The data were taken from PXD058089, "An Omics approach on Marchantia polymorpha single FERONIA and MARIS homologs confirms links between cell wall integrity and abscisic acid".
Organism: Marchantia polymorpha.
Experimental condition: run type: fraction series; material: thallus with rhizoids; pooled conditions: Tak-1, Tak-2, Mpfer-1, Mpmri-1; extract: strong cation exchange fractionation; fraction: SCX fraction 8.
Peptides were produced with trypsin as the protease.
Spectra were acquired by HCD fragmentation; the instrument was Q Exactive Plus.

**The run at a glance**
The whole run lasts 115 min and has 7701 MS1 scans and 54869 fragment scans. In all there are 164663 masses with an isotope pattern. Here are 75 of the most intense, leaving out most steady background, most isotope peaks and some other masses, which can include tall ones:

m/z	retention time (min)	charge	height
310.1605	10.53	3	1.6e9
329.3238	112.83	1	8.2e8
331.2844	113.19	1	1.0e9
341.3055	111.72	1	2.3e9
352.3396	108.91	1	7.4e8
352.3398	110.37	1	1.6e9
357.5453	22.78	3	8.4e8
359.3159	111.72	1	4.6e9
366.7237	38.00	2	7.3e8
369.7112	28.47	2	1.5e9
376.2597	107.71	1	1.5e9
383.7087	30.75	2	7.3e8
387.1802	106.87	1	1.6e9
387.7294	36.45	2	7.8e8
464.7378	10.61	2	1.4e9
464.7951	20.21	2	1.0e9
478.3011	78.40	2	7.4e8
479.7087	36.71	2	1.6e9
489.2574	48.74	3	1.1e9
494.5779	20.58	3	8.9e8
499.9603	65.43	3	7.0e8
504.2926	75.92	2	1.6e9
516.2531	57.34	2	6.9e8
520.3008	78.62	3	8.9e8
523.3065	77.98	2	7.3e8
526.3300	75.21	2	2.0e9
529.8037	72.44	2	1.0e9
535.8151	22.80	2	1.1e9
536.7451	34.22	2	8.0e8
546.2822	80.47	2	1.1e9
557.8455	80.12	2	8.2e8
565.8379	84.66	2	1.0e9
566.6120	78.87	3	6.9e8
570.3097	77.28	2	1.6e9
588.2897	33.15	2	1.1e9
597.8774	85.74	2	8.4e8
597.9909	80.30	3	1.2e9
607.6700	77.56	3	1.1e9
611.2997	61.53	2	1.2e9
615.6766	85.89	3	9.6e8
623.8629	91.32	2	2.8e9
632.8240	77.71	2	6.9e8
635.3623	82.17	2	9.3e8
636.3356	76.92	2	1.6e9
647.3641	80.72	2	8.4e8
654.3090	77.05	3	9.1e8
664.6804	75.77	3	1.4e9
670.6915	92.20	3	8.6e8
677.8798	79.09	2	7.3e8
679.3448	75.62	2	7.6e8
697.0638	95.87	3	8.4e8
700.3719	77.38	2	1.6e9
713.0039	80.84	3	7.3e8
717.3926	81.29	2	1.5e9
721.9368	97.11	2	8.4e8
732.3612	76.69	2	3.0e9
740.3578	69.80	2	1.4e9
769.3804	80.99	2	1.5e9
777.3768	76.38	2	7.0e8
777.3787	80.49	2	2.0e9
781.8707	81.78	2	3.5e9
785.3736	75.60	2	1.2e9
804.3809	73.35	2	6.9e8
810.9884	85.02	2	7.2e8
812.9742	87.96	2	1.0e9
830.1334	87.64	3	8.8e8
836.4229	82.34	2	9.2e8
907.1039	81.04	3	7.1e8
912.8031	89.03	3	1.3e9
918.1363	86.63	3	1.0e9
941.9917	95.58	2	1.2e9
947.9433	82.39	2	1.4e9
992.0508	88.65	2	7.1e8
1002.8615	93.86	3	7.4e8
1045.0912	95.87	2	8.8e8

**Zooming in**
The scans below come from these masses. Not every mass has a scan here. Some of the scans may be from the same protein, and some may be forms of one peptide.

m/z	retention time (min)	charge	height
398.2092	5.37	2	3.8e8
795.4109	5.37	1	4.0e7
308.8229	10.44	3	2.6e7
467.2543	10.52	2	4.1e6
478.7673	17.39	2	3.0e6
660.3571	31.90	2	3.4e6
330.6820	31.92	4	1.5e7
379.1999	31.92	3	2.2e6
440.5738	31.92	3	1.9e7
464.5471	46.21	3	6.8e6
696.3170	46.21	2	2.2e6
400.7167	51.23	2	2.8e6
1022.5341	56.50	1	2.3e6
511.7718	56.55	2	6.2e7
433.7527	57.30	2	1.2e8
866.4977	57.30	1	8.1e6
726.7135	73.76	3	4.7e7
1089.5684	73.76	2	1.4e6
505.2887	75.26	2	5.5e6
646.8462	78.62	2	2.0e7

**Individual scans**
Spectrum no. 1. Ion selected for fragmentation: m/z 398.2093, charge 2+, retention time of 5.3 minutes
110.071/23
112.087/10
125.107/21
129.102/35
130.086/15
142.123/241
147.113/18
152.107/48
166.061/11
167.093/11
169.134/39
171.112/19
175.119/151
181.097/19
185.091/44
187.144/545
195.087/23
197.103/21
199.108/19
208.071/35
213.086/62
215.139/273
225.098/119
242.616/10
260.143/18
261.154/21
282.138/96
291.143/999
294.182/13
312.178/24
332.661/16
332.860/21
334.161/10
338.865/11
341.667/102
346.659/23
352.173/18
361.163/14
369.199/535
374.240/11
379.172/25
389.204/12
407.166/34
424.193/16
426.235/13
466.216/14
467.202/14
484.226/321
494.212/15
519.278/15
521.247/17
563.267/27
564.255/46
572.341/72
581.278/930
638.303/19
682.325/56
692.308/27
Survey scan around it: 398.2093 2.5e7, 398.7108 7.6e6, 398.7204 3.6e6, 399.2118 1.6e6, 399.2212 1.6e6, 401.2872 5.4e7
Peptide candidates:
1. ITPDGHR, very strong
Explained peaks: 110.071 = imm H; 112.087 = imm R-NH3; 167.093 = internal GH-CO; 171.112 = internal TP-CO; 175.119 = y1; 181.097 = internal TP-H2O; 185.091 = internal PD-CO; 187.144 = a2; 195.087 = internal GH; 199.108 = internal TP; 213.086 = internal PD; 215.139 = b2; 242.616 = y4(2+); 282.138 = y5-H2O(2+); 291.143 = y5(2+); 294.182 = b3-H2O; 312.178 = y2; 332.661 = y6-H2O(2+); 341.667 = y6(2+); 352.173 = y3-NH3; 369.199 = y3; 389.204 = p-H2O(2+); 407.166 = internal PDGH; 466.216 = y4-H2O; 467.202 = y4-NH3; 484.226 = y4; 563.267 = y5-H2O; 564.255 = y5-NH3; 581.278 = y5; 682.325 = y6

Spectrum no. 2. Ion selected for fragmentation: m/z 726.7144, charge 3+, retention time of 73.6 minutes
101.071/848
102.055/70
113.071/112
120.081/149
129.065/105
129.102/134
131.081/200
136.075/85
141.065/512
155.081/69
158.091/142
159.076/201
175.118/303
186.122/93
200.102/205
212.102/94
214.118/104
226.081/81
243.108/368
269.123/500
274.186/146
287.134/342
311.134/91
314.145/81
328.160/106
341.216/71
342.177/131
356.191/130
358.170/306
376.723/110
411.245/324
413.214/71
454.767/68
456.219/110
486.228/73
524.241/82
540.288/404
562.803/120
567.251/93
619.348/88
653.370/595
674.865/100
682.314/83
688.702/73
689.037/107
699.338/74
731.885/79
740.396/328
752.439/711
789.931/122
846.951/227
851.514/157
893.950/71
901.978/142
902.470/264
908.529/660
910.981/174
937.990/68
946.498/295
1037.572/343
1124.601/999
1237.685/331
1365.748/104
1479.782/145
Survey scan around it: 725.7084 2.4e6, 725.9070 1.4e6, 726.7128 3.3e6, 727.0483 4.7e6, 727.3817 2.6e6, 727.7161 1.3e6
Peptide candidates:
1. GTQAQNVNQLSEGVVLEHVR, very strong
Explained peaks: 101.071 = imm Q; 102.055 = imm E; 131.081 = a2; 141.065 = b2-H2O; 158.091 = y1-NH3; 159.076 = b2; 175.118 = y1; 186.122 = internal NV-CO; 200.102 = internal QA; 214.118 = internal NV; 243.108 = internal QN; 269.123 = b3-H2O; 274.186 = y2; 287.134 = b3; 314.145 = internal AQN; 328.160 = internal QAQ; 342.177 = internal QNV; 356.191 = internal NQL; 358.170 = b4; 376.723 = y6(2+); 411.245 = y3; 413.214 = internal AQNV; 454.767 = y8(2+); 456.219 = internal QNVN; 486.228 = b5; 540.288 = y4; 562.803 = y10(2+); 619.348 = y11(2+); 653.370 = y5; 674.865 = y12-NH3(2+); 682.314 = b7-NH3; 699.338 = b7; 731.885 = y13-NH3(2+); 740.396 = y13(2+); 752.439 = y6; 789.931 = y14(2+); 846.951 = y15(2+); 851.514 = y7; 901.978 = y16-H2O(2+); 902.470 = y16-NH3(2+); 908.529 = y8; 910.981 = y16(2+); 937.990 = y17-NH3(2+); 946.498 = y17(2+); 1037.572 = y9; 1124.601 = y10; 1237.685 = y11; 1365.748 = y12; 1479.782 = y13

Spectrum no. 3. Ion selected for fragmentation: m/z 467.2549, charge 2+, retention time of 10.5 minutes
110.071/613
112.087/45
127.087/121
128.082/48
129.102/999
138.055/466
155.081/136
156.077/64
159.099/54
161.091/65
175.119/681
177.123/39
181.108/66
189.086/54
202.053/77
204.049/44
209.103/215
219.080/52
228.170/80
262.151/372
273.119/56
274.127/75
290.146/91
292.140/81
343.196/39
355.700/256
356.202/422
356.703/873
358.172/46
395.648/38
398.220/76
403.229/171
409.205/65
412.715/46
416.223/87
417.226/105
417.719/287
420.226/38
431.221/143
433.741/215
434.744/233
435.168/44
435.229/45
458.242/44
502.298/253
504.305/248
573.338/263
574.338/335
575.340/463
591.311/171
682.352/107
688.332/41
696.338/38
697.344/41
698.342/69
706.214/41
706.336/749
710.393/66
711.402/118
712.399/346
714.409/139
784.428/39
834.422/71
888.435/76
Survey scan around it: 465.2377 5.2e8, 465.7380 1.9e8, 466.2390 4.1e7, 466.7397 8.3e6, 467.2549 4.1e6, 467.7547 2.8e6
Peptide candidates:
1. VKDTLDSR, very strong
Explained peaks: 112.087 = imm R-NH3; 175.119 = y1; 228.170 = b2; 262.151 = y2; 343.196 = b3; 409.205 = y7-NH3(2+); 417.719 = y7(2+); 591.311 = y5; 688.332 = y6-H2O; 706.336 = y6

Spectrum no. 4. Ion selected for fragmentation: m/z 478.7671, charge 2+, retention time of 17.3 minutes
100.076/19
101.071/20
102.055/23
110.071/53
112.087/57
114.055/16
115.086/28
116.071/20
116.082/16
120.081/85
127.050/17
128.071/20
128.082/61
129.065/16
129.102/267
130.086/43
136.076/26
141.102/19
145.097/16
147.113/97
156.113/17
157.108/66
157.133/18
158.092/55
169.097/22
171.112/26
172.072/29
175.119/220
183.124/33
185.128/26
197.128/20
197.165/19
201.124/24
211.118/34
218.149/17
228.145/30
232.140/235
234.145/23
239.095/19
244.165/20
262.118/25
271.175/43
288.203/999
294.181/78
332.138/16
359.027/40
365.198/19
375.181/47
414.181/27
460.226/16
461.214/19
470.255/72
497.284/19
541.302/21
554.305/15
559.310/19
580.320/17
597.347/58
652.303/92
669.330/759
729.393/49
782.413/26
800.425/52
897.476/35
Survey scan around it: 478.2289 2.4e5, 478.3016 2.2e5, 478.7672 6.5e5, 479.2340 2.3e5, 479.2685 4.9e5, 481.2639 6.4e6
Peptide candidates:
1. RAPTAGDLR, very strong
Explained peaks: 101.071 = internal AG-CO; 112.087 = imm R-NH3; 129.065 = internal AG; 141.102 = internal AP-CO; 157.108 = y1-H2O; 158.092 = y1-NH3; 169.097 = internal AP; 175.119 = y1; 211.118 = b2-NH3; 228.145 = b2; 271.175 = y2-NH3; 288.203 = y2; 365.198 = y7(2+); 470.255 = p-NH3(2+); 497.284 = b5; 554.305 = b6; 652.303 = b7-NH3; 669.330 = b7; 729.393 = y7; 782.413 = b8; 800.425 = y8

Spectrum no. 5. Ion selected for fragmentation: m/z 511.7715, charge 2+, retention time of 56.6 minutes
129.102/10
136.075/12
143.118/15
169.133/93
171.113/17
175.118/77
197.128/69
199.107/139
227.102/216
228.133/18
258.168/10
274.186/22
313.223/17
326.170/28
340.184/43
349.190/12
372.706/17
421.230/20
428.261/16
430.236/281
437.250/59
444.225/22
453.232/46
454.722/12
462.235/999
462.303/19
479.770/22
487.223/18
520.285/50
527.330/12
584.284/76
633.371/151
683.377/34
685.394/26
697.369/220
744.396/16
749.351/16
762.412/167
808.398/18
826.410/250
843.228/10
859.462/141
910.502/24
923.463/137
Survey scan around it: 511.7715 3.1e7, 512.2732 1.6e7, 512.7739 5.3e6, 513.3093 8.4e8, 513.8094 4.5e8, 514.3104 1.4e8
Peptide candidates:
1. VPELM[Oxidation]YVR, very strong
Explained peaks: 136.075 = imm Y; 169.133 = a2; 175.118 = y1; 197.128 = b2; 199.107 = internal PE-CO; 227.102 = internal PE; 274.186 = y2; 326.170 = b3; 340.184 = internal PEL; 349.190 = y5(2+); 430.236 = y7-CH4SO(2+); 437.250 = y3; 453.232 = y7-H2O(2+); 462.235 = y7(2+); 479.770 = p-CH4SO(2+); 487.223 = internal PELM[Oxidation]; 520.285 = y4-CH4SO; 584.284 = y4; 633.371 = y5-CH4SO; 697.369 = y5; 749.351 = b6; 762.412 = y6-CH4SO; 808.398 = y6-H2O; 826.410 = y6; 859.462 = y7-CH4SO; 923.463 = y7

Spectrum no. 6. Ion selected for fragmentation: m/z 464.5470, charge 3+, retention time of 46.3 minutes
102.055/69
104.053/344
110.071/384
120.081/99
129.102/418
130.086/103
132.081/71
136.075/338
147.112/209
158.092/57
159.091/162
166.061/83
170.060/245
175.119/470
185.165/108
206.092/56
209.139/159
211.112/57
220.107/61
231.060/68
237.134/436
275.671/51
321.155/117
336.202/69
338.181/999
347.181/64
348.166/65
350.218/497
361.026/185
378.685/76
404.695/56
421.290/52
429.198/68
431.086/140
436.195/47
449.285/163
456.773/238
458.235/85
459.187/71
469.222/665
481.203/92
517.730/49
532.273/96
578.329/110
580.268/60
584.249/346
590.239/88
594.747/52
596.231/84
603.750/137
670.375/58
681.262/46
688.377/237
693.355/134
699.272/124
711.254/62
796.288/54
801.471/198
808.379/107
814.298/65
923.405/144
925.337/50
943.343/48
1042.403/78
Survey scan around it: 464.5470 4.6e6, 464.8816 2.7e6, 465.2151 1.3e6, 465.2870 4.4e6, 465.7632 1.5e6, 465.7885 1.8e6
Peptide candidates:
1. LVHVEDDDMYR, very strong
Explained peaks: 102.055 = imm E; 104.053 = imm M; 110.071 = imm H; 136.075 = imm Y; 158.092 = y1-NH3; 175.119 = y1; 185.165 = a2; 209.139 = internal VH-CO; 231.060 = internal DD; 237.134 = internal VH; 321.155 = y2-NH3; 336.202 = internal VHV; 338.181 = y2; 347.181 = b6(2+); 350.218 = b3; 404.695 = b7(2+); 421.290 = a4; 449.285 = b4; 469.222 = y3; 481.203 = internal HVED; 578.329 = b5; 584.249 = y4; 590.239 = y9(2+); 681.262 = y5-H2O; 693.355 = b6; 699.272 = y5; 796.288 = y6-H2O; 808.379 = b7; 814.298 = y6; 923.405 = b8; 925.337 = y7-H2O; 943.343 = y7; 1042.403 = y8

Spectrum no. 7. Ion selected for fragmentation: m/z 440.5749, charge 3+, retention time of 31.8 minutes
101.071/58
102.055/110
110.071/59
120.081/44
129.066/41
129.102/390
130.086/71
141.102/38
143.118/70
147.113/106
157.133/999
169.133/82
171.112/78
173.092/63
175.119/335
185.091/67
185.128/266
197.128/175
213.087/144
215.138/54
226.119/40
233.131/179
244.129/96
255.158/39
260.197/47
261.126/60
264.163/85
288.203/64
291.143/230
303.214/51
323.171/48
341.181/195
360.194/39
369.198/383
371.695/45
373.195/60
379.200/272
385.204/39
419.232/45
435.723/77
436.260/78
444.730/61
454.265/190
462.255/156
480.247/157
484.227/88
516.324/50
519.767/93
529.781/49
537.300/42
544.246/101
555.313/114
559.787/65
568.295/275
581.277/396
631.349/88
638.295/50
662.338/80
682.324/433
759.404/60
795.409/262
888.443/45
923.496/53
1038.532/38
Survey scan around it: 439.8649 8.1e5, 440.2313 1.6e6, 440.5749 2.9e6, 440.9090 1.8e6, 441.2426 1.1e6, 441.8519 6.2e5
Against scan 1, the neutral mass is about 524.30 Da heavier. Recurring here: that scan's y1, y3, y4, y5, y5(2+) and y6.
Peptide candidates:
1. ALPDKITPDGHR, very strong
Explained peaks: 110.071 = imm H; 157.133 = a2; 175.119 = y1; 185.091 = internal PD-CO; 185.128 = b2; 197.128 = internal IT-H2O; 213.087 = internal PD; 215.138 = internal IT; 244.129 = internal DK; 291.143 = y5(2+); 341.181 = internal PDK; 369.198 = y3; 379.200 = b4-H2O; 454.265 = internal LPDK; 462.255 = y8(2+); 484.227 = y4; 519.767 = y9(2+); 555.313 = internal PDKIT; 559.787 = y10-NH3(2+); 568.295 = y10(2+); 581.277 = y5; 682.324 = y6; 795.409 = y7; 923.496 = y8; 1038.532 = y9

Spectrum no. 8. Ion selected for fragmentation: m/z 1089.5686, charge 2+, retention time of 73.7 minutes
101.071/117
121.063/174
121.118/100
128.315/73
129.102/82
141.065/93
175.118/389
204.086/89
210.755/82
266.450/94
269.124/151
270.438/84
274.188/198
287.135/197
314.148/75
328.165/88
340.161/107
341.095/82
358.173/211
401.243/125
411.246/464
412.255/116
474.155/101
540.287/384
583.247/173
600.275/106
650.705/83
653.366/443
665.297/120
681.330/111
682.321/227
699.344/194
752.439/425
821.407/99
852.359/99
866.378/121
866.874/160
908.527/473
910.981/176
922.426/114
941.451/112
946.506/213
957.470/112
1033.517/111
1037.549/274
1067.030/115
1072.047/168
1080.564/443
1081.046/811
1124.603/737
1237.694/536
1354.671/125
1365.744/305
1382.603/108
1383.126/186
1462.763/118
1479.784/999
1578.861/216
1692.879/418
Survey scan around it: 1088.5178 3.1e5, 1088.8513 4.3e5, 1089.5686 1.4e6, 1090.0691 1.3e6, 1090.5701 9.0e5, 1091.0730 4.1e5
The same neutral mass as scan 2, at another charge and at about the same time. The peaks in common include that scan's y6, y8, y10, y11, y12, y13, y16(2+) and y17(2+).
Peptide candidates:
1. GTQAQNVNQLSEGVVLEHVR, very strong
Explained peaks: 101.071 = imm Q; 141.065 = b2-H2O; 175.118 = y1; 269.124 = b3-H2O; 274.188 = y2; 287.135 = b3; 340.161 = b4-H2O; 358.173 = b4; 411.246 = y3; 540.287 = y4; 583.247 = b6-NH3; 600.275 = b6; 653.366 = y5; 681.330 = b7-H2O; 682.321 = b7-NH3; 699.344 = b7; 752.439 = y6; 908.527 = y8; 910.981 = y16(2+); 941.451 = b9; 946.506 = y17(2+); 1080.564 = p-H2O(2+); 1081.046 = p-NH3(2+); 1124.603 = y10; 1237.694 = y11; 1365.744 = y12; 1462.763 = y13-NH3; 1479.784 = y13; 1578.861 = y14; 1692.879 = y15

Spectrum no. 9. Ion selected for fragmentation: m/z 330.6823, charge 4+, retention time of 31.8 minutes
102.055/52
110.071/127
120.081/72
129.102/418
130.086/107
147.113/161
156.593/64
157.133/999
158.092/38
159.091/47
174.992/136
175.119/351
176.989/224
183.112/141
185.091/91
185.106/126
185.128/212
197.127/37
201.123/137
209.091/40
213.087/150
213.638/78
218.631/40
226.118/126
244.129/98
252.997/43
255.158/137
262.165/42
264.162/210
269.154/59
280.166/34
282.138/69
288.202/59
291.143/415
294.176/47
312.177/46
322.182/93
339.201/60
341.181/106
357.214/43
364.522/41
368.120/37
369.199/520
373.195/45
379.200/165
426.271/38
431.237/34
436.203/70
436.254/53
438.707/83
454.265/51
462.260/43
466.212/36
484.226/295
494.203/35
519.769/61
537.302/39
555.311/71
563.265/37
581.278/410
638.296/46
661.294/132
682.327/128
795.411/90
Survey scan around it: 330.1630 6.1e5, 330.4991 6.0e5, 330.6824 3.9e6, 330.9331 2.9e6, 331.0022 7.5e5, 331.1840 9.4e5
The same neutral mass as scan 7, in a different charge state and at about the same time. The peaks in common include that scan's y3, y4, y5, y5(2+), y6, y7, y8(2+) and y9(2+).
Peptide candidates:
1. ALPDKITPDGHR, very strong
Explained peaks: 110.071 = imm H; 156.593 = y2(2+); 157.133 = a2; 158.092 = y1-NH3; 175.119 = y1; 185.091 = internal PD-CO; 185.106 = y3(2+); 185.128 = b2; 213.087 = internal PD; 244.129 = internal DK; 282.138 = y5-H2O(2+); 291.143 = y5(2+); 312.177 = y2; 341.181 = internal PDK; 357.214 = internal DKI; 369.199 = y3; 379.200 = y10(3+); 454.265 = internal LPDK; 462.260 = y8(2+); 466.212 = y4-H2O; 484.226 = y4; 519.769 = y9(2+); 555.311 = internal PDKIT; 563.265 = y5-H2O; 581.278 = y5; 682.327 = y6; 795.411 = y7

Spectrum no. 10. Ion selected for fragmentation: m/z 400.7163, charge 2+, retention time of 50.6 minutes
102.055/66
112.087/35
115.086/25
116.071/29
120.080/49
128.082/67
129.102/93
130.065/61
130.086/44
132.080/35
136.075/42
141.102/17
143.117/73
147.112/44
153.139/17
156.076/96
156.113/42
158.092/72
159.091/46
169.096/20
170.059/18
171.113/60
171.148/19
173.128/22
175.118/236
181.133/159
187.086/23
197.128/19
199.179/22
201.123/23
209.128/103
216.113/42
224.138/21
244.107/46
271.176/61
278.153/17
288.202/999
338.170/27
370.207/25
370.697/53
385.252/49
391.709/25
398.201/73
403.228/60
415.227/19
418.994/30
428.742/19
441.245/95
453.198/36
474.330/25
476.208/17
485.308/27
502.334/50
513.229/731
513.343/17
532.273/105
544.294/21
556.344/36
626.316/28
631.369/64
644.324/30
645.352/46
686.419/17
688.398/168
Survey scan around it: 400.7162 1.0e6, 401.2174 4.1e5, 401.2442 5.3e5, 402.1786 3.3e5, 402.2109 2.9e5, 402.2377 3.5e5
Peptide candidates: no peptide assigned

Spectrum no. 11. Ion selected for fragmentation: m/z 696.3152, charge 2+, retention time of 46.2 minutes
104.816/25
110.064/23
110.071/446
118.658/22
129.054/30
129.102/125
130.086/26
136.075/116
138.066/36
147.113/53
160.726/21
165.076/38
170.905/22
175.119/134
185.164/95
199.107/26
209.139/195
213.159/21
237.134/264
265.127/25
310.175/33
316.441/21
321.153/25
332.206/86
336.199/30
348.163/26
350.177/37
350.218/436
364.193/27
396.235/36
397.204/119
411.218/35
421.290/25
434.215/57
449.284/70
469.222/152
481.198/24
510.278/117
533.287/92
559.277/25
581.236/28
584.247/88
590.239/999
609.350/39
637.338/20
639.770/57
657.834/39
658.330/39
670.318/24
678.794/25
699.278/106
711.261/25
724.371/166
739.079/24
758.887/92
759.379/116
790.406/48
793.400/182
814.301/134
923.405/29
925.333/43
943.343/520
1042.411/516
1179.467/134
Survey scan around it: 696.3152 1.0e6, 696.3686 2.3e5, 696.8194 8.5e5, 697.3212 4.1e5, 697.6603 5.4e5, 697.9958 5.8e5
Same neutral mass as scan 6, in a different charge state and at about the same time. The peaks in common include that scan's y1, y3, y4, y5, y6, y7, y8 and y9(2+).
Peptide candidates:
1. LVHVEDDDMYR, very strong
Explained peaks: 110.071 = imm H; 136.075 = imm Y; 175.119 = y1; 185.164 = a2; 209.139 = internal VH-CO; 213.159 = b2; 237.134 = internal VH; 321.153 = y2-NH3; 332.206 = b3-H2O; 336.199 = internal VHV; 350.218 = b3; 421.290 = a4; 449.284 = b4; 469.222 = y3; 581.236 = y9-H2O(2+); 584.247 = y4; 590.239 = y9(2+); 639.770 = y10(2+); 699.278 = y5; 814.301 = y6; 923.405 = b8; 925.333 = y7-H2O; 943.343 = y7; 1042.411 = y8; 1179.467 = y9

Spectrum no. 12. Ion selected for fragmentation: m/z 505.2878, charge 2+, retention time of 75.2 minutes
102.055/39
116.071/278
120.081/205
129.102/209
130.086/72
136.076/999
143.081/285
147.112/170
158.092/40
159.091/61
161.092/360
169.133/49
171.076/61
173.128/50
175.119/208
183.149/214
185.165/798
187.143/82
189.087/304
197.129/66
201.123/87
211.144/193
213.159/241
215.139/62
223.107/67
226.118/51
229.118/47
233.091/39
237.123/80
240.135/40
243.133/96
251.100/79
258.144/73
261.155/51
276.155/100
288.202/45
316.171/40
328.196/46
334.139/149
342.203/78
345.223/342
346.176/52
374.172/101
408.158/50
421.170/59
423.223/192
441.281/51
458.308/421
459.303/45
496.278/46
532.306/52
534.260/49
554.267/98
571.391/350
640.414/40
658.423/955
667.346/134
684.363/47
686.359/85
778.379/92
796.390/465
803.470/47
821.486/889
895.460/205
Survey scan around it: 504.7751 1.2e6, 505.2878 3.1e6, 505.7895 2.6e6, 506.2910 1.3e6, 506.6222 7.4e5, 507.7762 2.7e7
Peptide candidates:
1. STYSLLGLR, very strong
Explained peaks: 136.076 = imm Y; 158.092 = y1-NH3; 161.092 = a2; 171.076 = b2-H2O; 173.128 = internal SL-CO; 175.119 = y1; 189.087 = b2; 201.123 = internal SL; 223.107 = internal YS-CO; 233.091 = internal YS-H2O; 251.100 = internal YS; 288.202 = y2; 328.196 = y3-NH3; 334.139 = b3-H2O; 345.223 = y3; 421.170 = b4-H2O; 441.281 = y4-NH3; 458.308 = y4; 496.278 = p-H2O(2+); 571.391 = y5; 640.414 = y6-H2O; 658.423 = y6; 803.470 = y7-H2O; 821.486 = y7

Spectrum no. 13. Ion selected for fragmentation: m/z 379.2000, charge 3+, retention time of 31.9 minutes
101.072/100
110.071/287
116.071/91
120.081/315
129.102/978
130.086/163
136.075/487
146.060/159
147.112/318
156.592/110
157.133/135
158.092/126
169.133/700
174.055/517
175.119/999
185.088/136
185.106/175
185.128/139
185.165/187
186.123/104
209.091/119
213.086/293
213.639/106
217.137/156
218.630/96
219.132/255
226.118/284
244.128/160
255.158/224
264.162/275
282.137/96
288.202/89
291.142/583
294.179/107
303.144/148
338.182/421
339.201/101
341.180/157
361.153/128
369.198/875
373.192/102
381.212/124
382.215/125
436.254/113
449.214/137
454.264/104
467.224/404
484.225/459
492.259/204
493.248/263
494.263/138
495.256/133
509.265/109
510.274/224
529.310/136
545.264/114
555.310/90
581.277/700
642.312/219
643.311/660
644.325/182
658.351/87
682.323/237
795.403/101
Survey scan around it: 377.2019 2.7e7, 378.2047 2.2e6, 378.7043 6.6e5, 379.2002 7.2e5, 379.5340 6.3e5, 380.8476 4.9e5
Compared with scan 9, this peptide measures about 184.12 Da lighter. The two peak together, so the shorter may have broken off the longer in the ion source. Shared peaks include that scan's y2(2+), y3, y3(2+), y4, y5, y5(2+), y6 and y7.
Peptide candidates:
1. PDKITPDGHR, very strong
Explained peaks: 110.071 = imm H; 156.592 = y2(2+); 158.092 = y1-NH3; 175.119 = y1; 185.106 = y3(2+); 213.086 = b2; 218.630 = b4-H2O(2+); 282.137 = y5-H2O(2+); 291.142 = y5(2+); 341.180 = b3; 369.198 = y3; 373.192 = p-H2O(3+); 436.254 = b4-H2O; 454.264 = b4; 484.225 = y4; 555.310 = b5; 581.277 = y5; 682.323 = y6; 795.403 = y7

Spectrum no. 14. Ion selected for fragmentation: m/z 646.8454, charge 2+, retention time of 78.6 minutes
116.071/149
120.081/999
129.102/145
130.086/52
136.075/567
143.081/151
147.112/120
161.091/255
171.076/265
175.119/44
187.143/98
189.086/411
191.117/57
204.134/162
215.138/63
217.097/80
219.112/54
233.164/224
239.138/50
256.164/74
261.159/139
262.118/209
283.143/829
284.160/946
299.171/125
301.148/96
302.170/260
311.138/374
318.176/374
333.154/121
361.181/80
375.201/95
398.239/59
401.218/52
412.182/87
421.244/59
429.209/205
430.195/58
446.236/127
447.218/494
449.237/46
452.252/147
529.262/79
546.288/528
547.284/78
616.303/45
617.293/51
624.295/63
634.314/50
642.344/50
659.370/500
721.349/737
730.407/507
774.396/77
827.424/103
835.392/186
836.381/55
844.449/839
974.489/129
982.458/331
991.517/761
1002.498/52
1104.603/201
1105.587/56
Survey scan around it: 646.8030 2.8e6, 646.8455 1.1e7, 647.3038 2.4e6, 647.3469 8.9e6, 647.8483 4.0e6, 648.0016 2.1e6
Peptide candidates:
1. STLFNALVENGK, very strong
Explained peaks: 120.081 = imm F; 129.102 = y1-H2O; 130.086 = y1-NH3; 147.112 = y1; 161.091 = a2; 171.076 = b2-H2O; 187.143 = internal TL-CO; 189.086 = b2; 204.134 = y2; 215.138 = internal TL; 233.164 = internal LF-CO; 261.159 = internal LF; 262.118 = internal FN; 284.160 = b3-H2O; 299.171 = internal NAL; 301.148 = y3-NH3; 302.170 = b3; 318.176 = y3; 333.154 = internal FNA; 375.201 = internal LFN; 398.239 = internal NALV; 421.244 = a4; 429.209 = y4-H2O; 430.195 = y4-NH3; 446.236 = internal LFNA; 447.218 = y4; 449.237 = b4; 529.262 = y5-NH3; 546.288 = y5; 616.303 = b6-H2O; 617.293 = b6-NH3; 634.314 = b6; 642.344 = y6-NH3; 659.370 = y6; 730.407 = y7; 827.424 = y8-NH3; 844.449 = y8; 974.489 = y9-NH3; 991.517 = y9; 1104.603 = y10
Likely co-fragmented peptide: FYFNPGDTGFK, charge 2, m/z 646.80; its peaks: 311.138 = b2; 452.252 = y4; 624.295 = y6; 721.349 = y7; 835.392 = y8; 982.458 = y9

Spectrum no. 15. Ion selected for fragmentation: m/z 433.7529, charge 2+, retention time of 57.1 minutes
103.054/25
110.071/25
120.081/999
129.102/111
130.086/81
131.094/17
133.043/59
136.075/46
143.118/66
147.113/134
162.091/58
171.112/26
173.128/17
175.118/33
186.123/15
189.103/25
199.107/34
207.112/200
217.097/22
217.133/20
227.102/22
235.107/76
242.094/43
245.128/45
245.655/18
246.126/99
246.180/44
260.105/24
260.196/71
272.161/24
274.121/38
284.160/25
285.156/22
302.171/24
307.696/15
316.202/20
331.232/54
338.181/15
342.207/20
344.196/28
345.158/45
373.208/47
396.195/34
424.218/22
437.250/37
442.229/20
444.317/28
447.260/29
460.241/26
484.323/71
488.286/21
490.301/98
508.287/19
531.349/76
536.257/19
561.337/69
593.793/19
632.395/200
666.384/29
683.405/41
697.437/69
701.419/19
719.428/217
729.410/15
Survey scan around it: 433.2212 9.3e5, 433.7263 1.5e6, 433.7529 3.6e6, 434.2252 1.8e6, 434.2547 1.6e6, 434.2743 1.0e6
Peptide candidates:
1. FSTSLALK, very strong
Explained peaks: 120.081 = imm F; 129.102 = y1-H2O; 130.086 = y1-NH3; 147.113 = y1; 207.112 = a2; 217.097 = b2-H2O; 235.107 = b2; 260.196 = y2; 272.161 = internal SLA; 284.160 = internal TSL-H2O; 302.171 = internal TSL; 307.696 = y6-H2O(2+); 331.232 = y3; 373.208 = internal TSLA; 444.317 = y4; 531.349 = y5; 632.395 = y6; 701.419 = y7-H2O; 719.428 = y7

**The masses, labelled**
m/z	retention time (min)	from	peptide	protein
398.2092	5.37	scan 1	ITPDGHR	Tyrosinase copper-binding domain-containing protein (A0AAF6BIC2)
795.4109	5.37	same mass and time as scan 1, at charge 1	ITPDGHR	Tyrosinase copper-binding domain-containing protein (A0AAF6BIC2)
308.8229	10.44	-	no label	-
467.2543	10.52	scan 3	VKDTLDSR	Tyrosinase copper-binding domain-containing protein (A0AAF6BIC2)
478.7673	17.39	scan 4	RAPTAGDLR	Tyrosinase copper-binding domain-containing protein (A0AAF6BIC2)
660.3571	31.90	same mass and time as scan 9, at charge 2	ALPDKITPDGHR	Tyrosinase copper-binding domain-containing protein (A0AAF6BIC2)
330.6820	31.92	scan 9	ALPDKITPDGHR	Tyrosinase copper-binding domain-containing protein (A0AAF6BIC2)
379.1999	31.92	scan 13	PDKITPDGHR	Tyrosinase copper-binding domain-containing protein (A0AAF6BIC2)
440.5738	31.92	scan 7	ALPDKITPDGHR	Tyrosinase copper-binding domain-containing protein (A0AAF6BIC2)
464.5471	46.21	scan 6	LVHVEDDDMYR	Tyrosinase copper-binding domain-containing protein (A0AAF6BIC2)
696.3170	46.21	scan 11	LVHVEDDDMYR	Tyrosinase copper-binding domain-containing protein (A0AAF6BIC2)
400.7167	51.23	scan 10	no label	-
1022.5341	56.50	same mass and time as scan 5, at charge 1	VPELM[Oxidation]YVR	Tyrosinase copper-binding domain-containing protein (A0AAF6BIC2)
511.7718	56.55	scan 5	VPELM[Oxidation]YVR	Tyrosinase copper-binding domain-containing protein (A0AAF6BIC2)
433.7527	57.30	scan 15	FSTSLALK	Tyrosinase copper-binding domain-containing protein (A0AAF6BIC2)
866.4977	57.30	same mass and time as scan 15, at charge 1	FSTSLALK	Tyrosinase copper-binding domain-containing protein (A0AAF6BIC2)
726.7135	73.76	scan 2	GTQAQNVNQLSEGVVLEHVR	Tyrosinase copper-binding domain-containing protein (A0AAF6BIC2)
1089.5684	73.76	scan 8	GTQAQNVNQLSEGVVLEHVR	Tyrosinase copper-binding domain-containing protein (A0AAF6BIC2)
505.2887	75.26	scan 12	STYSLLGLR	Obg-like ATPase 1 (A0A176WJJ0)
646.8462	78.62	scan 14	STLFNALVENGK	Obg-like ATPase 1 (A0A176WJJ0)

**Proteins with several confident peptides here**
- Scans 1, 2, 3, 4, 5, 6, 7, 8, 9, 11, 13 and 15: 9 peptides of Tyrosinase copper-binding domain-containing protein (Mp_5g14440, A0AAF6BIC2). These scans cover residues 377-388, 417-424, 477-513, 555-565 and 571-578 of its 619 residues.
- Scans 12 and 14: 2 peptides of Obg-like ATPase 1 (AXG93_374s1080, A0A176WJJ0). These scans cover residues 156-167 and 419-427 of its 508 residues.